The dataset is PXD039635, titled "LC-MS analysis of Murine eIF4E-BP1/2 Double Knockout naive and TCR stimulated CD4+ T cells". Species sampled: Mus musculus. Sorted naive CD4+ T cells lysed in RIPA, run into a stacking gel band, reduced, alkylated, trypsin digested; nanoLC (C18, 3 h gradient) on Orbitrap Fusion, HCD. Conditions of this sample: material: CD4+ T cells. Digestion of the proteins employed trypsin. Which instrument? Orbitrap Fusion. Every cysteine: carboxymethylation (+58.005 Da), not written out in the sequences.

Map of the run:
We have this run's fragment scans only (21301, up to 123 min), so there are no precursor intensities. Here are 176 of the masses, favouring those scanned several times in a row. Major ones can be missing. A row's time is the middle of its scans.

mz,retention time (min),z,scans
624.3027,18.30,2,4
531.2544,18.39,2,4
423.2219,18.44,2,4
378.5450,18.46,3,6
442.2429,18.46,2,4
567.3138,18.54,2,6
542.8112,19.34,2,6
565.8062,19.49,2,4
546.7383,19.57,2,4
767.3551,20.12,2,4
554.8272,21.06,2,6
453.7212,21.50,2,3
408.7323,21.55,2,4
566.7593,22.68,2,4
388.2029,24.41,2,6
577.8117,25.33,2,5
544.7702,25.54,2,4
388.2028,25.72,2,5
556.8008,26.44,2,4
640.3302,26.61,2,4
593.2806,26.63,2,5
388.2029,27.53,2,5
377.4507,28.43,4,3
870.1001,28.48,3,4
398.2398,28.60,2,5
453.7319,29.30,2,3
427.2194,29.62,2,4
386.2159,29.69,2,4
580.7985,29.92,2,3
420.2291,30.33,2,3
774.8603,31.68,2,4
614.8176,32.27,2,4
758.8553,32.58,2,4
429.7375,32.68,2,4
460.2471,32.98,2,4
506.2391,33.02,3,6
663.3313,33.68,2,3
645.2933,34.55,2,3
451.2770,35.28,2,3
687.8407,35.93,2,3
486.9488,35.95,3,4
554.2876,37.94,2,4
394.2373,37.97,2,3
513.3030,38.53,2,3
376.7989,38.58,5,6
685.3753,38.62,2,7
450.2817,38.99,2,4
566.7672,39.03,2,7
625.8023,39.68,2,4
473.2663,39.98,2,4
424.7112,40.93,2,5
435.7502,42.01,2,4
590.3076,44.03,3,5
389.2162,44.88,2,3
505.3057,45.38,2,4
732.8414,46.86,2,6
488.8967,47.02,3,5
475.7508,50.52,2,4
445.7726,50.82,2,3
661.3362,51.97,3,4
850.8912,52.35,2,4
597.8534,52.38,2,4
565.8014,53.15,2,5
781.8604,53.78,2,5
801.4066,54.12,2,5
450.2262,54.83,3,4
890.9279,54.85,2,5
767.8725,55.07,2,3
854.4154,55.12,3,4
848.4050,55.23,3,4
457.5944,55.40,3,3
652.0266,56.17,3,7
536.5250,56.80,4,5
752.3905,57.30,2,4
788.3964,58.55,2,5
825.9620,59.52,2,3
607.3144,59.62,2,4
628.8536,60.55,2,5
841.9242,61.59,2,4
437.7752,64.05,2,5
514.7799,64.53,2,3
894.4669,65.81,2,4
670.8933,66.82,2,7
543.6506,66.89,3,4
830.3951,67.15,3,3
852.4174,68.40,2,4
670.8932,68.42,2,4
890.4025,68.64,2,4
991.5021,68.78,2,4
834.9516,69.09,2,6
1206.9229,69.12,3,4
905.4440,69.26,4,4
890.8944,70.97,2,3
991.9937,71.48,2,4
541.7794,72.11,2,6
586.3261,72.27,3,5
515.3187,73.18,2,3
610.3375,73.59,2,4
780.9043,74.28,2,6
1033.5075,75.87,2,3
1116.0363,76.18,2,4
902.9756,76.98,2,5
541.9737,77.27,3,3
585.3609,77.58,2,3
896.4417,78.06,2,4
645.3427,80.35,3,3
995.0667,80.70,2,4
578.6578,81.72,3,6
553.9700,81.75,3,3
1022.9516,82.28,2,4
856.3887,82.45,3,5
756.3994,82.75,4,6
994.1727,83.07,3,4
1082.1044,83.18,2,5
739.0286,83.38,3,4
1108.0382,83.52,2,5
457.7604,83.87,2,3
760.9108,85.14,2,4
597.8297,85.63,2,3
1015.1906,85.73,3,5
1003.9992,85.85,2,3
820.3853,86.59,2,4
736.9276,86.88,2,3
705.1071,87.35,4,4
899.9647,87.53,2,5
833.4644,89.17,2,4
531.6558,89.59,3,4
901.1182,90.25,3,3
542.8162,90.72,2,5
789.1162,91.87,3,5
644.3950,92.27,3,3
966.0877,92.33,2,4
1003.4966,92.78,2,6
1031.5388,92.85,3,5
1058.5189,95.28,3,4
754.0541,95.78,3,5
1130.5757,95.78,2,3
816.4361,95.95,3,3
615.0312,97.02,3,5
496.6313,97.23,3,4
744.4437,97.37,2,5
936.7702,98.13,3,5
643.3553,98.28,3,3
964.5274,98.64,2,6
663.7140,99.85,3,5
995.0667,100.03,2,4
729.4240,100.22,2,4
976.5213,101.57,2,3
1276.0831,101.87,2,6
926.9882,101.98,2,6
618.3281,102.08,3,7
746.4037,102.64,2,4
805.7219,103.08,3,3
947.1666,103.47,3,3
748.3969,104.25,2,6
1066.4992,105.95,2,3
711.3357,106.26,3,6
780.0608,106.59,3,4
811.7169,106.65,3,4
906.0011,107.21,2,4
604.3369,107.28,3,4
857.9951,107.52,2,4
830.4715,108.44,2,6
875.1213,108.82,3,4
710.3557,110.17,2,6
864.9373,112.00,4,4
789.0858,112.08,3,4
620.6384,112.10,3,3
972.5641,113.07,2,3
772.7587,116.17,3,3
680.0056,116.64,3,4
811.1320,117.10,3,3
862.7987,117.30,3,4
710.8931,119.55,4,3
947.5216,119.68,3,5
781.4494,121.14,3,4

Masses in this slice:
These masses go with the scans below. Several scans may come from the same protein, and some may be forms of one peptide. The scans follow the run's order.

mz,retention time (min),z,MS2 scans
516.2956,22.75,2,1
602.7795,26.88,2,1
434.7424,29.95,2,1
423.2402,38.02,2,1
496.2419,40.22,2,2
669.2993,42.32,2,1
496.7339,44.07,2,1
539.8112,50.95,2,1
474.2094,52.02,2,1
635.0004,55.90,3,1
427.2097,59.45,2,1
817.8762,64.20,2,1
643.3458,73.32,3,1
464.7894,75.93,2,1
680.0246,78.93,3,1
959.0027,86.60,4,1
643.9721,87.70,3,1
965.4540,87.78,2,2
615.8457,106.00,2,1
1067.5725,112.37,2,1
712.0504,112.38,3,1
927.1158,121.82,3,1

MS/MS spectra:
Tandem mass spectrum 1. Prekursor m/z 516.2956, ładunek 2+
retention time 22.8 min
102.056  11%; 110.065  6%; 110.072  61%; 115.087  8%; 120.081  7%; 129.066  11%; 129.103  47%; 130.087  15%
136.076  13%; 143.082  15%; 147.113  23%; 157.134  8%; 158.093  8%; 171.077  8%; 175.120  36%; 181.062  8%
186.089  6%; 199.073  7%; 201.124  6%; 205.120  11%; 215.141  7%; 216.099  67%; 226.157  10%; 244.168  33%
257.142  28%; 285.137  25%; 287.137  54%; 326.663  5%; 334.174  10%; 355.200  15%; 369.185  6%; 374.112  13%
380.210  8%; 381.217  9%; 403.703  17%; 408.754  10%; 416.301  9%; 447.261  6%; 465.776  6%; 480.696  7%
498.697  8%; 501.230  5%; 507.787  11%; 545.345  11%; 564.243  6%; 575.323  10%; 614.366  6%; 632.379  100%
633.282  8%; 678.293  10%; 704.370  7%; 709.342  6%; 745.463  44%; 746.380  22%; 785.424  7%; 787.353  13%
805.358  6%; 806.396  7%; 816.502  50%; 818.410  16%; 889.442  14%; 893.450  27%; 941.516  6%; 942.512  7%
Sequences that fit:
1. TNAISEIKR	almost certain
Protein: Drebrin-like protein (Dbnl, Q62418)
Peaks accounted for:
102.056 → imm. E
158.093 → y1-NH3
175.120 → y1
199.073 → b2-NH3
216.099 → b2
287.137 → b3
408.754 → y7++
416.301 → y3
465.776 → y8++
507.787 → precursor-NH3++
545.345 → y4
614.366 → y5-H2O
632.379 → y5
745.463 → y6
816.502 → y7

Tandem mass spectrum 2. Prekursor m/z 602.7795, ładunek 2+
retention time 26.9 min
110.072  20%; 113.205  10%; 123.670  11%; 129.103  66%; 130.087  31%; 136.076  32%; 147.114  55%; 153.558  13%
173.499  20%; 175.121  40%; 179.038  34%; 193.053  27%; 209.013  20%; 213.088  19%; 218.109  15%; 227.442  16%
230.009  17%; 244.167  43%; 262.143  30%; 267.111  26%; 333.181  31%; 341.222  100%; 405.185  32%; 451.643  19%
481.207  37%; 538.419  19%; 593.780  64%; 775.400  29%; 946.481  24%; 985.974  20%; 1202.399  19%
Sequences that fit:
1. KTQECTDPPK	about even
Protein: H-2 class I histocompatibility antigen, TLA(B) alpha chain (H2-T3, P14432), if the peptide is right
Peaks accounted for:
129.103 → y1-H2O
130.087 → y1-NH3
147.114 → y1
244.167 → y2
341.222 → y3
481.207 → b8++
593.780 → precursor-H2O++

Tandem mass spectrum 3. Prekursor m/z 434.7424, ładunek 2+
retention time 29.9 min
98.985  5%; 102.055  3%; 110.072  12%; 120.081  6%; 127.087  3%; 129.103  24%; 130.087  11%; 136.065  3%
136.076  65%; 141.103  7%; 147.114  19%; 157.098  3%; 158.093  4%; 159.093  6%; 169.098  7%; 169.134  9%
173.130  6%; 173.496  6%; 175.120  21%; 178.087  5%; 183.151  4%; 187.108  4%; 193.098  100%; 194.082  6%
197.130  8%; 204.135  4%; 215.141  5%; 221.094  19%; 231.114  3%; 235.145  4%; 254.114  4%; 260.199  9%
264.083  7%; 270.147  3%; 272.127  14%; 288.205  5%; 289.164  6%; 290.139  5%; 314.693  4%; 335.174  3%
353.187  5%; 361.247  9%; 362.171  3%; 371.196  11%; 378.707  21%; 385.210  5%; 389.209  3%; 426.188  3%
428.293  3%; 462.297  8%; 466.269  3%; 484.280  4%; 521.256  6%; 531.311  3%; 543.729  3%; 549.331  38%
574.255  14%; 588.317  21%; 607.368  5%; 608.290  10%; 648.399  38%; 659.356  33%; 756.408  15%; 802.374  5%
Sequences that fit:
1. GYVSTTIK	almost certain
Protein: Signal transducer and transcription activator 6 (Stat6, P52633)
Peaks accounted for:
129.103 → y1-H2O
130.087 → y1-NH3
136.076 → imm. Y
147.114 → y1
169.098 → int. VS-H2O
187.108 → int. VS
193.098 → a2
197.130 → int. TI-H2O
215.141 → int. TI
221.094 → b2
260.199 → y2
272.127 → int. STT-H2O
290.139 → int. STT
361.247 → y3
389.209 → int. VSTT
462.297 → y4
531.311 → y5-H2O
549.331 → y5
648.399 → y6

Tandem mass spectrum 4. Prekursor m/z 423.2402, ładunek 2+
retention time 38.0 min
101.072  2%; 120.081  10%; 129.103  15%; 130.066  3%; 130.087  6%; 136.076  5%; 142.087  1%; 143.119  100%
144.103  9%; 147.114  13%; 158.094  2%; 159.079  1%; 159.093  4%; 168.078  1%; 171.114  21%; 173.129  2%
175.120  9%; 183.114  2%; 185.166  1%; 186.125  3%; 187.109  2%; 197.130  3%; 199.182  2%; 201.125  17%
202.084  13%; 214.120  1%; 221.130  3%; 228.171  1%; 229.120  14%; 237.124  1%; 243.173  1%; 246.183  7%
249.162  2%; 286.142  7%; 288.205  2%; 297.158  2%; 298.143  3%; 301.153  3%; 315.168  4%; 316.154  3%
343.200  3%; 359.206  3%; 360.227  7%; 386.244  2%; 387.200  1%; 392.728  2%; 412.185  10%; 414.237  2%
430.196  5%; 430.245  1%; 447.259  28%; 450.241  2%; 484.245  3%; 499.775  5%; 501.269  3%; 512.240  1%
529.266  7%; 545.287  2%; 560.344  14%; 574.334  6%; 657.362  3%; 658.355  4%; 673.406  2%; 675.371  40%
Sequences that fit:
1. GLDISNVK	almost certain
Protein: ATP-dependent RNA helicase DDX3X (Ddx3x, Q62167) (or a close relative)
Peaks accounted for:
129.103 → y1-H2O
130.087 → y1-NH3
143.119 → a2
147.114 → y1
171.114 → b2
173.129 → int. IS-CO
183.114 → int. IS-H2O
186.125 → int. NV-CO
201.125 → int. IS
202.084 → int. SN
214.120 → int. NV
228.171 → y2-H2O
229.120 → int. LD
246.183 → y2
286.142 → b3
297.158 → int. ISN-H2O
298.143 → int. DIS-H2O
301.153 → int. SNV
315.168 → int. ISN
316.154 → int. DIS
343.200 → y3-NH3
360.227 → y3
414.237 → precursor-H2O++
430.196 → int. DISN
447.259 → y4
560.344 → y5
657.362 → y6-H2O
675.371 → y6

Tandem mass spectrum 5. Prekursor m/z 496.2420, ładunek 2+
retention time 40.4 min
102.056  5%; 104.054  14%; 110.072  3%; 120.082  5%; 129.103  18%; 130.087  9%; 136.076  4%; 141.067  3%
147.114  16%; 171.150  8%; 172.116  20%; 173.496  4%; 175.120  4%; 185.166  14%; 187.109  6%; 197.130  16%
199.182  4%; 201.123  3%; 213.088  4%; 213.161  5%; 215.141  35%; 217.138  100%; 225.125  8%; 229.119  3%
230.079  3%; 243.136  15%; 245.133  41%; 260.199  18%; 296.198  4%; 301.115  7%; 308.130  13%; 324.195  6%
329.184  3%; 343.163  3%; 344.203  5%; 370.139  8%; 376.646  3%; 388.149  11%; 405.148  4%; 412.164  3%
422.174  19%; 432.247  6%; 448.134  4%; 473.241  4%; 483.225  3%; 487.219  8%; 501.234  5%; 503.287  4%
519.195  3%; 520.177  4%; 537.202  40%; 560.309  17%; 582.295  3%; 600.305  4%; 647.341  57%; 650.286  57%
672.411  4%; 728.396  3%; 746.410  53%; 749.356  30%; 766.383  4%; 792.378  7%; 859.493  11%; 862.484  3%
Sequences that fit:
1. ELVLDNCK	almost certain
Protein: Acidic leucine-rich nuclear phosphoprotein 32 family member A (Anp32a, O35381) (or a close relative)
Peaks accounted for:
102.056 → a1
129.103 → y1-H2O
130.087 → y1-NH3
147.114 → y1
215.141 → a2
225.125 → b2-H2O
243.136 → b2
308.130 → y2
324.195 → b3-H2O
343.163 → int. LDN
405.148 → y3-NH3
422.174 → y3
519.195 → y4-H2O
520.177 → y4-NH3
537.202 → y4
650.286 → y5
749.356 → y6
Another precursor seems to contribute: MLVSGAGDIK [z=2] - b2 245.133, y2 260.199, b3 344.203, y4 432.247, y5 503.287, y6 560.309, y7 647.341, y8 746.410, y9 859.493

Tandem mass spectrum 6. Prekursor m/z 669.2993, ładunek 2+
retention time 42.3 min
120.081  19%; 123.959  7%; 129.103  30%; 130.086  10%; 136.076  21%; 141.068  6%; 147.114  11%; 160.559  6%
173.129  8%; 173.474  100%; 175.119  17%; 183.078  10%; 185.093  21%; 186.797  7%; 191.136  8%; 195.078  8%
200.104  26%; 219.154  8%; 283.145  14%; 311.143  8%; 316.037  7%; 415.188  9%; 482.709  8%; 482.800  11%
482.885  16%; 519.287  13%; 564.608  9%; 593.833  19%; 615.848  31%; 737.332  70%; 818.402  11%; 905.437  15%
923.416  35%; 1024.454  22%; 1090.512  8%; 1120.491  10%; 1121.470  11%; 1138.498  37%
Sequences that fit:
1. AQNTWGCGSSLR	almost certain
Protein: Prelamin-A/C (Lmna, P48678)
Peaks accounted for:
175.119 → y1
183.078 → b2-NH3
200.104 → b2
415.188 → b4
519.287 → y5
737.332 → y7
923.416 → y8
1024.454 → y9
1120.491 → y10-H2O
1121.470 → y10-NH3
1138.498 → y10

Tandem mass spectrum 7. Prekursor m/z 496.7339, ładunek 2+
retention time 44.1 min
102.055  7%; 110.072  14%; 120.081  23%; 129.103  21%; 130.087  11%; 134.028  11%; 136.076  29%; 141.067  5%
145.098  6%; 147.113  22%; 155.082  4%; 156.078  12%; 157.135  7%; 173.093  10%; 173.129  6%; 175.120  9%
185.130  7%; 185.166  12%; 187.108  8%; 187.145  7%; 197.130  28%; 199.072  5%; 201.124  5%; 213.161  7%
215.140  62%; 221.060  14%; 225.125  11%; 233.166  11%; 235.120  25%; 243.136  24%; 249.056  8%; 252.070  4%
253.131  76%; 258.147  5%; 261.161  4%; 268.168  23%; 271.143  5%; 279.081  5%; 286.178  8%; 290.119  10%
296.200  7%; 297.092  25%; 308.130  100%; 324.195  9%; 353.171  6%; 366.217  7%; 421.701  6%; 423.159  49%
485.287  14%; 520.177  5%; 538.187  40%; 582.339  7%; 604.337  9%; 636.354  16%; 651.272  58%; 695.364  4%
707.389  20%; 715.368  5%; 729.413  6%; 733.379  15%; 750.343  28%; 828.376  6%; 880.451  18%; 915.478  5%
Relative to scan 5, this peptide measures about 0.98 Da heavier. Shared peaks include scan 5's b2, y1 and y2. Shifted by that mass: scan 5's y3 to 423.159, y4 to 538.187, y5 to 651.272, y6 to 750.343.
Sequences that fit:
1. ELVLDN[+0.9840]CK	almost certain
Protein: Acidic leucine-rich nuclear phosphoprotein 32 family member A (Anp32a, O35381) (or a close relative)
Peaks accounted for:
102.055 → a1
129.103 → y1-H2O
130.087 → y1-NH3
147.113 → y1
185.166 → int. LV-CO
213.161 → int. LV
215.140 → a2
225.125 → b2-H2O
243.136 → b2
290.119 → y2-H2O
308.130 → y2
324.195 → b3-H2O
423.159 → y3
520.177 → y4-H2O
538.187 → y4
651.272 → y5
750.343 → y6

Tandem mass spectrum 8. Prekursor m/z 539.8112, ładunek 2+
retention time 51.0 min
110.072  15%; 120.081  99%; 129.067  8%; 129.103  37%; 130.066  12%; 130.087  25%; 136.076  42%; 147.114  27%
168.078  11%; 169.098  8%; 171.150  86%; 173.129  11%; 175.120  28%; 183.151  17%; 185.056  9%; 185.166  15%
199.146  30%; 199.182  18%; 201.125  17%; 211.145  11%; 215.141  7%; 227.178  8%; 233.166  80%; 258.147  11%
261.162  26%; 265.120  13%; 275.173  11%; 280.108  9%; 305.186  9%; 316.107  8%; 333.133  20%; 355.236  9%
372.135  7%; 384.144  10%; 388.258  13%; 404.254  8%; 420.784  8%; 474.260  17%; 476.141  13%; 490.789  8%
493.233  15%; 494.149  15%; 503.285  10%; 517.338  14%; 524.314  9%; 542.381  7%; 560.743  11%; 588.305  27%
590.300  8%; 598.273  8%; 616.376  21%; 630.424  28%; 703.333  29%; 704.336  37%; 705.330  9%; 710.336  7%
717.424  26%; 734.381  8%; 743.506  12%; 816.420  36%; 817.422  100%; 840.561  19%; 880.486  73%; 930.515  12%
Sequences that fit:
1. VVYTIDIQK	almost certain
Protein: BRCA1-A complex subunit Abraxas 1 (Abraxas1, Q8BPZ8)
Peaks accounted for:
129.103 → y1-H2O
130.087 → y1-NH3
136.076 → imm. Y
147.114 → y1
171.150 → a2
199.146 → b2
258.147 → y2-NH3
275.173 → y2
388.258 → y3
493.233 → int. YTID
503.285 → y4
616.376 → y5
717.424 → y6
880.486 → y7

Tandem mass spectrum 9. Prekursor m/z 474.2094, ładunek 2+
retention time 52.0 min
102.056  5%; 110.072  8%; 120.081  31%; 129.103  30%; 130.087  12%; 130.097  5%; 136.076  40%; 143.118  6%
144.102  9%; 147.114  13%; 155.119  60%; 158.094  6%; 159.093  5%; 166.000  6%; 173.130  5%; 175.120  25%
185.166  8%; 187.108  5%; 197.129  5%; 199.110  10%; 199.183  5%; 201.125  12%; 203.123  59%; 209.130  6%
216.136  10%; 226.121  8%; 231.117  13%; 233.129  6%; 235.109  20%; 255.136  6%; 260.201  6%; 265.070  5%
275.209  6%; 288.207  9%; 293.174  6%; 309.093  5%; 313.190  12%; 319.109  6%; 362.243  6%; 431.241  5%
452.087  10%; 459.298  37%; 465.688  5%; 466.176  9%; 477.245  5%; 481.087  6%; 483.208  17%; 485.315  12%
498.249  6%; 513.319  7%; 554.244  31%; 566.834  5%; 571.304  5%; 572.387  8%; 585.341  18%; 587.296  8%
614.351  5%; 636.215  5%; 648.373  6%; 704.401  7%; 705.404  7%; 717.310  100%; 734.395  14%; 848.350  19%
Sequences that fit:
1. VMYAFCR	almost certain
Protein: Drebrin-like protein (Dbnl, Q62418)
Peaks accounted for:
120.081 → imm. F
136.076 → imm. Y
158.094 → y1-NH3
175.120 → y1
203.123 → a2
231.117 → b2
235.109 → int. YA
309.093 → int. FC
319.109 → y2-NH3
466.176 → y3-NH3
483.208 → y3
554.244 → y4
717.310 → y5
848.350 → y6

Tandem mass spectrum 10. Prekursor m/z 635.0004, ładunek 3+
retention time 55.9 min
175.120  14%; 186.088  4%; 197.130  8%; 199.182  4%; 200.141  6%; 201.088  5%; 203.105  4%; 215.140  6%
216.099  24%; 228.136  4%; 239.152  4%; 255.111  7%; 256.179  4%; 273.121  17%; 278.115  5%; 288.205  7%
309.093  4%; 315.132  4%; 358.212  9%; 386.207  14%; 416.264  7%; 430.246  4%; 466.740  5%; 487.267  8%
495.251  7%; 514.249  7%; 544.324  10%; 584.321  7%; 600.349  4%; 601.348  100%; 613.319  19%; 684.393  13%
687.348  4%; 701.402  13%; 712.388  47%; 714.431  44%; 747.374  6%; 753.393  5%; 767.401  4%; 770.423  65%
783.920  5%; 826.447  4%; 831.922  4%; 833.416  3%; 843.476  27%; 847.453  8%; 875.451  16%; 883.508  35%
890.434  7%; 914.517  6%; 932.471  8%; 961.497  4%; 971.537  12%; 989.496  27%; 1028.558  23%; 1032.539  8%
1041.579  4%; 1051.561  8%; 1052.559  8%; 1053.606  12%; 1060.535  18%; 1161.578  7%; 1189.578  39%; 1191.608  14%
Sequences that fit:
1. VRPCVVYGGAEIGQQIR	almost certain
Protein: ATP-dependent RNA helicase DDX3X (Ddx3x, Q62167)
Peaks accounted for:
175.120 → y1
186.088 → int. GQ
201.088 → int. AE
239.152 → b2-NH3
256.179 → b2
278.115 → int. YGG
288.205 → y2
315.132 → int. GGAE
416.264 → y3
466.740 → b8++
495.251 → b9++
514.249 → b4
544.324 → y4
584.321 → y5-NH3
601.348 → y5
613.319 → b5
684.393 → a6
712.388 → b6
714.431 → y6
826.447 → y7-NH3
843.476 → y7
847.453 → a7
875.451 → b7
914.517 → y8
932.471 → b8
961.497 → a9
971.537 → y9
989.496 → b9
1028.558 → y10
1032.539 → a10
1060.535 → b10
1161.578 → a11
1189.578 → b11

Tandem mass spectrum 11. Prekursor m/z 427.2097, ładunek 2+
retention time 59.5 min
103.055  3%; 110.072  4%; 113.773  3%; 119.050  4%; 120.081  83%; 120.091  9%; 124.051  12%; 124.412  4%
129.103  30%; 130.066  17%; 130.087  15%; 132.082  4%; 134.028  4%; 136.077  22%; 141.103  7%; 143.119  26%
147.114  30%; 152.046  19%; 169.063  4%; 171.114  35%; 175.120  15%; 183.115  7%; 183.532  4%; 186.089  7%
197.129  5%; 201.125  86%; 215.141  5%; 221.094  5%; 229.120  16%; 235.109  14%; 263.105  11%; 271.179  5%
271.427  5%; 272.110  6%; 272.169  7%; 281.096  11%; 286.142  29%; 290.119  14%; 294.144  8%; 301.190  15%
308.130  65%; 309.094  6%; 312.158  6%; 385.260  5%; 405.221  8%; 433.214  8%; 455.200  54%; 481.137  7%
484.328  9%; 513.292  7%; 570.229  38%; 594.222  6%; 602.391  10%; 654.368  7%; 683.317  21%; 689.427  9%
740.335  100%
Sequences that fit:
1. IGLDFCK	almost certain
Protein: ATP-dependent RNA helicase DDX3X (Ddx3x, Q62167) (or a close relative)
Peaks accounted for:
120.081 → imm. F
129.103 → y1-H2O
130.087 → y1-NH3
143.119 → a2
147.114 → y1
171.114 → b2
201.125 → int. LD-CO
229.120 → int. LD
235.109 → int. DF-CO
263.105 → int. DF
281.096 → int. FC-CO
286.142 → int. GLD
290.119 → y2-H2O
308.130 → y2
309.094 → int. FC
433.214 → int. GLDF
455.200 → y3
570.229 → y4
683.317 → y5
740.335 → y6

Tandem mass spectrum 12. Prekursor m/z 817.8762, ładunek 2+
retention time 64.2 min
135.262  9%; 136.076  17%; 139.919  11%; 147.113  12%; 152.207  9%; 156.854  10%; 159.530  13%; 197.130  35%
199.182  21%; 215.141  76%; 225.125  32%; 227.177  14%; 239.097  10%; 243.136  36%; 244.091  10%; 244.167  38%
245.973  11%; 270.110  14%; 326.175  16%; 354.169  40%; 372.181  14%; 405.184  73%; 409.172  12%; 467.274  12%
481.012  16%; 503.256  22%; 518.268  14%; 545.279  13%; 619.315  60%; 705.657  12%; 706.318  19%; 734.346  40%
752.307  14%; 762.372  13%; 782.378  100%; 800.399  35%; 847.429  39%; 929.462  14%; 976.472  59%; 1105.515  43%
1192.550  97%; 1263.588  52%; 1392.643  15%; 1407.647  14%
Sequences that fit:
1. ELEASEELDTICPK	almost certain
Protein: Glutaredoxin-3 (Glrx3, Q9CQM9)
Peaks accounted for:
147.113 → y1
215.141 → a2
225.125 → b2-H2O
243.136 → b2
244.167 → y2
354.169 → b3-H2O
372.181 → b3
405.184 → y3
518.268 → y4
619.315 → y5
734.346 → y6
847.429 → y7
976.472 → y8
1105.515 → y9
1192.550 → y10
1263.588 → y11
1392.643 → y12

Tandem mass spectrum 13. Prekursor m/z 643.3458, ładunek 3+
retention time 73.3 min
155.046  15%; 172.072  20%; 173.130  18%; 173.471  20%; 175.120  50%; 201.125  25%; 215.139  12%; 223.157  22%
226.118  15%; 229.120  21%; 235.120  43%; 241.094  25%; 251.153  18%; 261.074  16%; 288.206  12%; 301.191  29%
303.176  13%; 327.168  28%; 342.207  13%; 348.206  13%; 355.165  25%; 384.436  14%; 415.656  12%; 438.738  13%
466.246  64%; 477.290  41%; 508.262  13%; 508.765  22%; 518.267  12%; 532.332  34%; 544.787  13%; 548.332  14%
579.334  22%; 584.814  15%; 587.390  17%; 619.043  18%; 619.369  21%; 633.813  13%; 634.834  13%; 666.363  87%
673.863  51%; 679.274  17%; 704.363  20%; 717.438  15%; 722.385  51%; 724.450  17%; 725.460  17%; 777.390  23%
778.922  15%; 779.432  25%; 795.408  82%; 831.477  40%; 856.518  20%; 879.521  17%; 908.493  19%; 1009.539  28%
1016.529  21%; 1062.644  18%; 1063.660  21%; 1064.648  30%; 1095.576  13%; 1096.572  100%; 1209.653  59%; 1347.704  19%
Sequences that fit:
1. GNSILPHISTLESIYQR	almost certain
Protein: Signal transducer and transcription activator 6 (Stat6, P52633)
Peaks accounted for:
155.046 → b2-NH3
172.072 → b2
173.130 → int. SI-CO
175.120 → y1
201.125 → int. SI
215.139 → int. TL
223.157 → int. HI-CO
235.120 → int. PH
241.094 → b3-H2O
251.153 → int. HI
303.176 → y2
348.206 → int. LPH
355.165 → b4-NH3
466.246 → y3
579.334 → y4
666.363 → y5
673.863 → y11++
722.385 → y12++
777.390 → y6-H2O
778.922 → y13++
795.408 → y6
908.493 → y7
1009.539 → y8
1096.572 → y9
1209.653 → y10
Another precursor seems to contribute: APGPGLAQGLPQLHSLVLR [z=3] - b3 226.118, y2 288.206, y5 587.390, y6 724.450, y9 1062.644

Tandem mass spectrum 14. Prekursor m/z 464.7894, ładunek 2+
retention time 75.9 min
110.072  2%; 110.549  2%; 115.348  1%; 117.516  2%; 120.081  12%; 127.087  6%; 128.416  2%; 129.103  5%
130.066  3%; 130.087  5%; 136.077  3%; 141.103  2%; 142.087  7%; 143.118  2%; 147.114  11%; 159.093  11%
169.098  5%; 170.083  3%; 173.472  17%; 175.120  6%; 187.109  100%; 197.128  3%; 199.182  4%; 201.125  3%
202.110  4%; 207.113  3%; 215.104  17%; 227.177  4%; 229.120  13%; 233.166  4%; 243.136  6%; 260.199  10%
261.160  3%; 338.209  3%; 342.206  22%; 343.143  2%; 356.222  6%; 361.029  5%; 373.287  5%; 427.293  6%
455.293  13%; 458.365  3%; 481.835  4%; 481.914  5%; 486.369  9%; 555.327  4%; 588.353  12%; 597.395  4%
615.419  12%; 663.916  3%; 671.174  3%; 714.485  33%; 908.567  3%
Sequences that fit:
1. DVVELLLK	highly likely
2. DVVELLIK	less likely
Protein: Microtubule-associated serine/threonine-protein kinase 3 (Mast3, Q3U214) (or a close relative)
Peaks accounted for (top candidate):
129.103 → y1-H2O
130.087 → y1-NH3
147.114 → y1
187.109 → a2
199.182 → int. LL-CO
201.125 → int. VE-CO
215.104 → b2
227.177 → int. LL
229.120 → int. VE
243.136 → int. EL
260.199 → y2
338.209 → int. ELL-H2O
342.206 → int. VEL
356.222 → int. ELL
373.287 → y3
455.293 → int. VELL
486.369 → y4
597.395 → y5-H2O
615.419 → y5
714.485 → y6

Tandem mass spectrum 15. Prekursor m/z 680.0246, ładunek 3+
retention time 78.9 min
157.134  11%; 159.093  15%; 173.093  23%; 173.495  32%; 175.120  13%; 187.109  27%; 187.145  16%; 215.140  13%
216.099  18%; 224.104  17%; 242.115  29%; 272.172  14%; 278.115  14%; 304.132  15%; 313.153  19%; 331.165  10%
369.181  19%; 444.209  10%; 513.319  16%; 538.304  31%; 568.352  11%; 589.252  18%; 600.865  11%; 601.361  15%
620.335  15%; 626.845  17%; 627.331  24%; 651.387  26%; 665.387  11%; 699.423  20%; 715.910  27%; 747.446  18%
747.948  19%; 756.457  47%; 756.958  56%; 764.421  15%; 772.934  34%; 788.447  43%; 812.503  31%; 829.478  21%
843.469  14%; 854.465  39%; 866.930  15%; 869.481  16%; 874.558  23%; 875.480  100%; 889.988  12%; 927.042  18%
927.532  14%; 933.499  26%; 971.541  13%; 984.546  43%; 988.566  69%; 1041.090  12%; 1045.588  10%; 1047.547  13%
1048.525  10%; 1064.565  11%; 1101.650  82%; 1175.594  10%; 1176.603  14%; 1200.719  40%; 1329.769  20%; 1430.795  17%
Sequences that fit:
1. ATSAYNTEVLLSHLSYLR	almost certain
Protein: Friend leukemia integration 1 transcription factor (Fli1, P26323)
Peaks accounted for:
173.093 → b2
175.120 → y1
216.099 → int. NT
242.115 → b3-H2O
278.115 → int. YN
313.153 → b4-H2O
331.165 → b4
444.209 → int. NTEV
538.304 → y4
600.865 → y10++
601.361 → y10++ isotope
651.387 → y5
665.387 → y11++
715.910 → y12++
764.421 → y13-NH3++
772.934 → y13++
788.447 → y6
854.465 → y14++
866.930 → b16-H2O++
875.480 → y7
889.988 → y15++
933.499 → y16++
971.541 → y8-NH3
988.566 → y8
1101.650 → y9
1200.719 → y10
1329.769 → y11

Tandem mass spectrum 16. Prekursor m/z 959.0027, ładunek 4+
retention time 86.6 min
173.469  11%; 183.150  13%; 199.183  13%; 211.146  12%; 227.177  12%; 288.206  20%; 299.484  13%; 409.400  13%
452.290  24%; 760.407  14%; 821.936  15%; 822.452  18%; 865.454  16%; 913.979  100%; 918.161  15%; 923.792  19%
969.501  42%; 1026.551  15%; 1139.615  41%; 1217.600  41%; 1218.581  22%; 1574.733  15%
Sequences that fit:
1. LLLENQGEAGGSLGSQPLLQPSPYGQSGISLSHLDLR via the M+1 peak	about even
Protein: Signal transducer and transcription activator 6 (Stat6, P52633), if the peptide is right
Peaks accounted for:
183.150 → int. PL-CO
199.183 → a2
211.146 → int. PL
227.177 → b2
288.206 → y2
452.290 → int. QPLL
821.936 → y15++
865.454 → y16++
913.979 → y17++
969.501 → y18-NH3++
1139.615 → y21++

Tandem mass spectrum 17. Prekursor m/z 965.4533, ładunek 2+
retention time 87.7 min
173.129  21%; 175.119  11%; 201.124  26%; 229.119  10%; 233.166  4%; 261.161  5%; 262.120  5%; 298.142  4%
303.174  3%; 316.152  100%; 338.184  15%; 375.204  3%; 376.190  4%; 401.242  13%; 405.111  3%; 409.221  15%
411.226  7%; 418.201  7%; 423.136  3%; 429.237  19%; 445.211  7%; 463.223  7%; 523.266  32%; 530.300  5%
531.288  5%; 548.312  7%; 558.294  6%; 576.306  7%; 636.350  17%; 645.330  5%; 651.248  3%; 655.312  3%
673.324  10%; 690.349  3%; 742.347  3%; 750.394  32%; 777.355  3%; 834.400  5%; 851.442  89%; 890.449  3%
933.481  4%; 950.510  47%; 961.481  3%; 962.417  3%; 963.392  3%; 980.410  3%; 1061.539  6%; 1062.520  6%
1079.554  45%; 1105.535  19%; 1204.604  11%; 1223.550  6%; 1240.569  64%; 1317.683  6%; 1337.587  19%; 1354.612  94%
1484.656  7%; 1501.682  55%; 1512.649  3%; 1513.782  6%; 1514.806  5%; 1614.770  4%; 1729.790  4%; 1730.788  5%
Sequences that fit:
1. SLDLFNCEVTNLNAYR	almost certain
Protein: Acidic leucine-rich nuclear phosphoprotein 32 family member A (Anp32a, O35381)
Peaks accounted for:
173.129 → a2
175.119 → y1
201.124 → b2
229.119 → int. LD
233.166 → int. LF-CO
261.161 → int. LF
262.120 → int. FN
298.142 → b3-H2O
316.152 → b3
338.184 → y2
375.204 → int. LFN
376.190 → int. DLF
401.242 → a4
405.111 → int. NCE
409.221 → y3
411.226 → b4-H2O
423.136 → int. FNC
429.237 → b4
523.266 → y4
548.312 → a5
558.294 → b5-H2O
576.306 → b5
636.350 → y5
673.324 → b6-NH3
690.349 → b6
750.394 → y6
851.442 → y7
933.481 → y8-NH3
950.510 → y8
980.410 → b8
1061.539 → y9-H2O
1062.520 → y9-NH3
1079.554 → y9
1223.550 → y10-NH3
1240.569 → y10
1337.587 → y11-NH3
1354.612 → y11
1484.656 → y12-NH3
1501.682 → y12
1614.770 → y13
1729.790 → y14
1730.788 → y14 isotope

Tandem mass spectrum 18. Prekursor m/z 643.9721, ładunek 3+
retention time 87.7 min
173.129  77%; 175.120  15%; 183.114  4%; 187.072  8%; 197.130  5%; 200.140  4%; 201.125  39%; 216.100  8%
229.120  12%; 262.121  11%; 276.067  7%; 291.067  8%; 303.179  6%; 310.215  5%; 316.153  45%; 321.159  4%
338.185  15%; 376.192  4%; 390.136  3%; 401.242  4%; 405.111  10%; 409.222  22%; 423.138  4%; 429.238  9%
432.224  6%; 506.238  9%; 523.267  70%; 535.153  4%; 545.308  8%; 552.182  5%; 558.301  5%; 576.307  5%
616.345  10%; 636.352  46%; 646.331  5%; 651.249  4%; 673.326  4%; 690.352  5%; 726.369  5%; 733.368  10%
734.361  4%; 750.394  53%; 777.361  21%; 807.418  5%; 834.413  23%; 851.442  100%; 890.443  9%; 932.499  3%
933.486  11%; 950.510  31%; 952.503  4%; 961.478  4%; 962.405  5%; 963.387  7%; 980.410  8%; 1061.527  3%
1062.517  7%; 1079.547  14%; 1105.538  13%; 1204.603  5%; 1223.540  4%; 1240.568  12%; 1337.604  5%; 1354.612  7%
The same neutral mass as scan 17, in a different charge state and at about the same time. Shared peaks include that scan's y4, y5, y6, y7, y8, y9, y10 and y11.
Sequences that fit:
1. SLDLFNCEVTNLNAYR	almost certain
Protein: Acidic leucine-rich nuclear phosphoprotein 32 family member A (Anp32a, O35381)
Peaks accounted for:
173.129 → a2
175.120 → y1
183.114 → b2-H2O
201.125 → b2
216.100 → int. TN
229.120 → int. LD
262.121 → int. FN
276.067 → int. NC
291.067 → int. CE
316.153 → b3
321.159 → y2-NH3
338.185 → y2
376.192 → int. DLF
390.136 → int. CEV
401.242 → a4
405.111 → int. NCE
409.222 → y3
423.138 → int. FNC
429.238 → b4
506.238 → y4-NH3
523.267 → y4
552.182 → int. FNCE
558.301 → b5-H2O
576.307 → b5
636.352 → y5
673.326 → b6-NH3
690.352 → b6
733.368 → y6-NH3
750.394 → y6
834.413 → y7-NH3
851.442 → y7
932.499 → y8-H2O
933.486 → y8-NH3
950.510 → y8
962.405 → b8-H2O
963.387 → b8-NH3
980.410 → b8
1079.547 → y9
1223.540 → y10-NH3
1240.568 → y10
1354.612 → y11
Another precursor seems to contribute: GEETPVIVGSALCALEQR [z=3] - b2 187.072, y2 303.179, y3 432.224, y4 545.308, y5 616.345, b7 726.369, y6 777.361, y7 890.443, y8 961.478, y10 1105.538, y11 1204.603

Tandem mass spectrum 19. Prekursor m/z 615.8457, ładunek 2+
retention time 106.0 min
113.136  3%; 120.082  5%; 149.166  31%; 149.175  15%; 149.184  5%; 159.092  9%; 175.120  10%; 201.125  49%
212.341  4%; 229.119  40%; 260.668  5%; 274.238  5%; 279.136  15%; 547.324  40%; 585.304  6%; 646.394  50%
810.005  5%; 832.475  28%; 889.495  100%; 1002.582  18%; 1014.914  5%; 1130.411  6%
Sequences that fit:
1. DLLGWVSTLAR	almost certain
Protein: Microtubule-actin cross-linking factor 1, isoforms 1/2/3/4 (Macf1, Q9QXZ0)
Peaks accounted for:
159.092 → imm. W
175.120 → y1
201.125 → a2
229.119 → b2
547.324 → y5
585.304 → b5
646.394 → y6
832.475 → y7
889.495 → y8
1002.582 → y9

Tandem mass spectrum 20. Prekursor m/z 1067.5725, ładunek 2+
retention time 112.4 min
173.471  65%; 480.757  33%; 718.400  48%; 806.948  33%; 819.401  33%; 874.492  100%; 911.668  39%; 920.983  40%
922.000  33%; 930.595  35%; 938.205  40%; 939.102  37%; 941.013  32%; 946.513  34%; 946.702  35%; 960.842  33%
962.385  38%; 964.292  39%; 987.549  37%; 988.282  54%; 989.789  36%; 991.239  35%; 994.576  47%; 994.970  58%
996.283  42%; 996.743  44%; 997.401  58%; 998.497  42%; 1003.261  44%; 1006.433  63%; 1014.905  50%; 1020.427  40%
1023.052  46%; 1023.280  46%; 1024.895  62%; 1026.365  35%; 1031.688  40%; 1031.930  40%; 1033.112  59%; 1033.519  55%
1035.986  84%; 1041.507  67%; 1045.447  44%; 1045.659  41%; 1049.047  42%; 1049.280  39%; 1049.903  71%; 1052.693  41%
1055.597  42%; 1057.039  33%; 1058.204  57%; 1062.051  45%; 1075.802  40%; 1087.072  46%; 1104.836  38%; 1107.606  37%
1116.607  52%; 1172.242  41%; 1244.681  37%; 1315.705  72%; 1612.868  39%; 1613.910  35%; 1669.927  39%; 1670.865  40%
Sequences that fit:
1. GFLFGPSLAQELGVGCVLIR	highly likely
Protein: Adenine phosphoribosyltransferase (Aprt, P08030)
Peaks accounted for:
718.400 → y6
806.948 → y15++
874.492 → y8
987.549 → y9
1116.607 → y10
1244.681 → y11
1315.705 → y12
1612.868 → y15
1669.927 → y16

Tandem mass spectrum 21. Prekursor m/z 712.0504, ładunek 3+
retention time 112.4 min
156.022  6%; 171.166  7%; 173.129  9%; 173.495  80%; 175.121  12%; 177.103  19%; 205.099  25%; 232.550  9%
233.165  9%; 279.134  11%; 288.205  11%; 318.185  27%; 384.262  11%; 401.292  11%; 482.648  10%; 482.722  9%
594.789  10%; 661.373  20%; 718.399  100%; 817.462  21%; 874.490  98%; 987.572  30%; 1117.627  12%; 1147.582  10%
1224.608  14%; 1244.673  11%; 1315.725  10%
The same neutral mass as scan 20, in a different charge state and at about the same time. Shared peaks include that scan's y6, y8, y11 and y12.
Sequences that fit:
1. GFLFGPSLAQELGVGCVLIR	almost certain
Protein: Adenine phosphoribosyltransferase (Aprt, P08030)
Peaks accounted for:
175.121 → y1
177.103 → a2
205.099 → b2
288.205 → y2
318.185 → b3
384.262 → y3-NH3
401.292 → y3
661.373 → y5
718.399 → y6
817.462 → y7
874.490 → y8
987.572 → y9
1147.582 → b11
1244.673 → y11
1315.725 → y12

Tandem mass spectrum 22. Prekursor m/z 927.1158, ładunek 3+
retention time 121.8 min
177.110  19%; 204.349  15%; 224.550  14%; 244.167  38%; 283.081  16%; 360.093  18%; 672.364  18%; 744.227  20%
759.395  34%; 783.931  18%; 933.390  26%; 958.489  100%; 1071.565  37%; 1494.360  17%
Sequences that fit:
1. CESLVEIYSQLQQEIGAASGELEPK	about even
Protein: Signal transducer and transcription activator 6 (Stat6, P52633), if the peptide is right
Peaks accounted for:
244.167 → y2
360.093 → b3-H2O
672.364 → y6
759.395 → y7
958.489 → y10
1071.565 → y11

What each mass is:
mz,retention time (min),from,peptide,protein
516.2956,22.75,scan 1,TNAISEIKR,Dbnl
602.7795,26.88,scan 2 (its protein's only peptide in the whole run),KTQECTDPPK (only a guess),"H2-T3, if the peptide is right (rests on one peptide)"
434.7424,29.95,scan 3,GYVSTTIK,Stat6
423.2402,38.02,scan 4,GLDISNVK,Ddx3x (or a close relative)
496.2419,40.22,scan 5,ELVLDNCK,Anp32a (or a close relative)
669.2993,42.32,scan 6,AQNTWGCGSSLR,Lmna
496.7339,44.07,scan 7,ELVLDN[+0.9840]CK,Anp32a (or a close relative)
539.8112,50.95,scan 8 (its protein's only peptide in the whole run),VVYTIDIQK,Abraxas1 (rests on one peptide)
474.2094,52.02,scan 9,VMYAFCR,Dbnl
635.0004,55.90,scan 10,VRPCVVYGGAEIGQQIR,Ddx3x
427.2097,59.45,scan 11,IGLDFCK,Ddx3x (or a close relative)
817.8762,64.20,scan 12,ELEASEELDTICPK,Glrx3
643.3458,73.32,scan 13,GNSILPHISTLESIYQR,Stat6
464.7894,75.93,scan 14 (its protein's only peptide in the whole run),DVVELLLK,Mast3 (or a close relative) (rests on one peptide)
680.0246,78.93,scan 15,ATSAYNTEVLLSHLSYLR,Fli1
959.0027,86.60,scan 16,LLLENQGEAGGSLGSQPLLQPSPYGQSGISLSHLDLR via the M+1 peak (uncertain),"Stat6, if the peptide is right"
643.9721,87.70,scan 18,SLDLFNCEVTNLNAYR,Anp32a
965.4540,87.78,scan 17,SLDLFNCEVTNLNAYR,Anp32a
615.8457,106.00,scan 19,DLLGWVSTLAR,Macf1
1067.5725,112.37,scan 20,GFLFGPSLAQELGVGCVLIR,Aprt
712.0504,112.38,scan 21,GFLFGPSLAQELGVGCVLIR,Aprt
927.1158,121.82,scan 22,CESLVEIYSQLQQEIGAASGELEPK (uncertain),"Stat6, if the peptide is right"

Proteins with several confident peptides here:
- Scans 1 and 9: 2 peptides of Drebrin-like protein (Dbnl, Q62418). These scans cover residues 62-68 and 165-173 of its 436 residues.
- Scans 3 and 13: 2 peptides of Signal transducer and transcription activator 6 (Stat6, P52633). These scans cover residues 74-90 and 640-647 of its 837 residues. Scans 16 and 22 may belong here too.
- Scans 4, 10 and 11: 3 peptides of ATP-dependent RNA helicase DDX3X (Ddx3x, Q62167). These scans cover residues 295-311, 336-342 and 504-511 of its 662 residues. 2 of the peptides could also come from a close relative.
- Scans 5, 7, 17 and 18: 2 peptides of Acidic leucine-rich nuclear phosphoprotein 32 family member A (Anp32a, O35381). These scans cover residues 21-28 and 117-132 of its 247 residues. 1 of the peptides could also come from a close relative.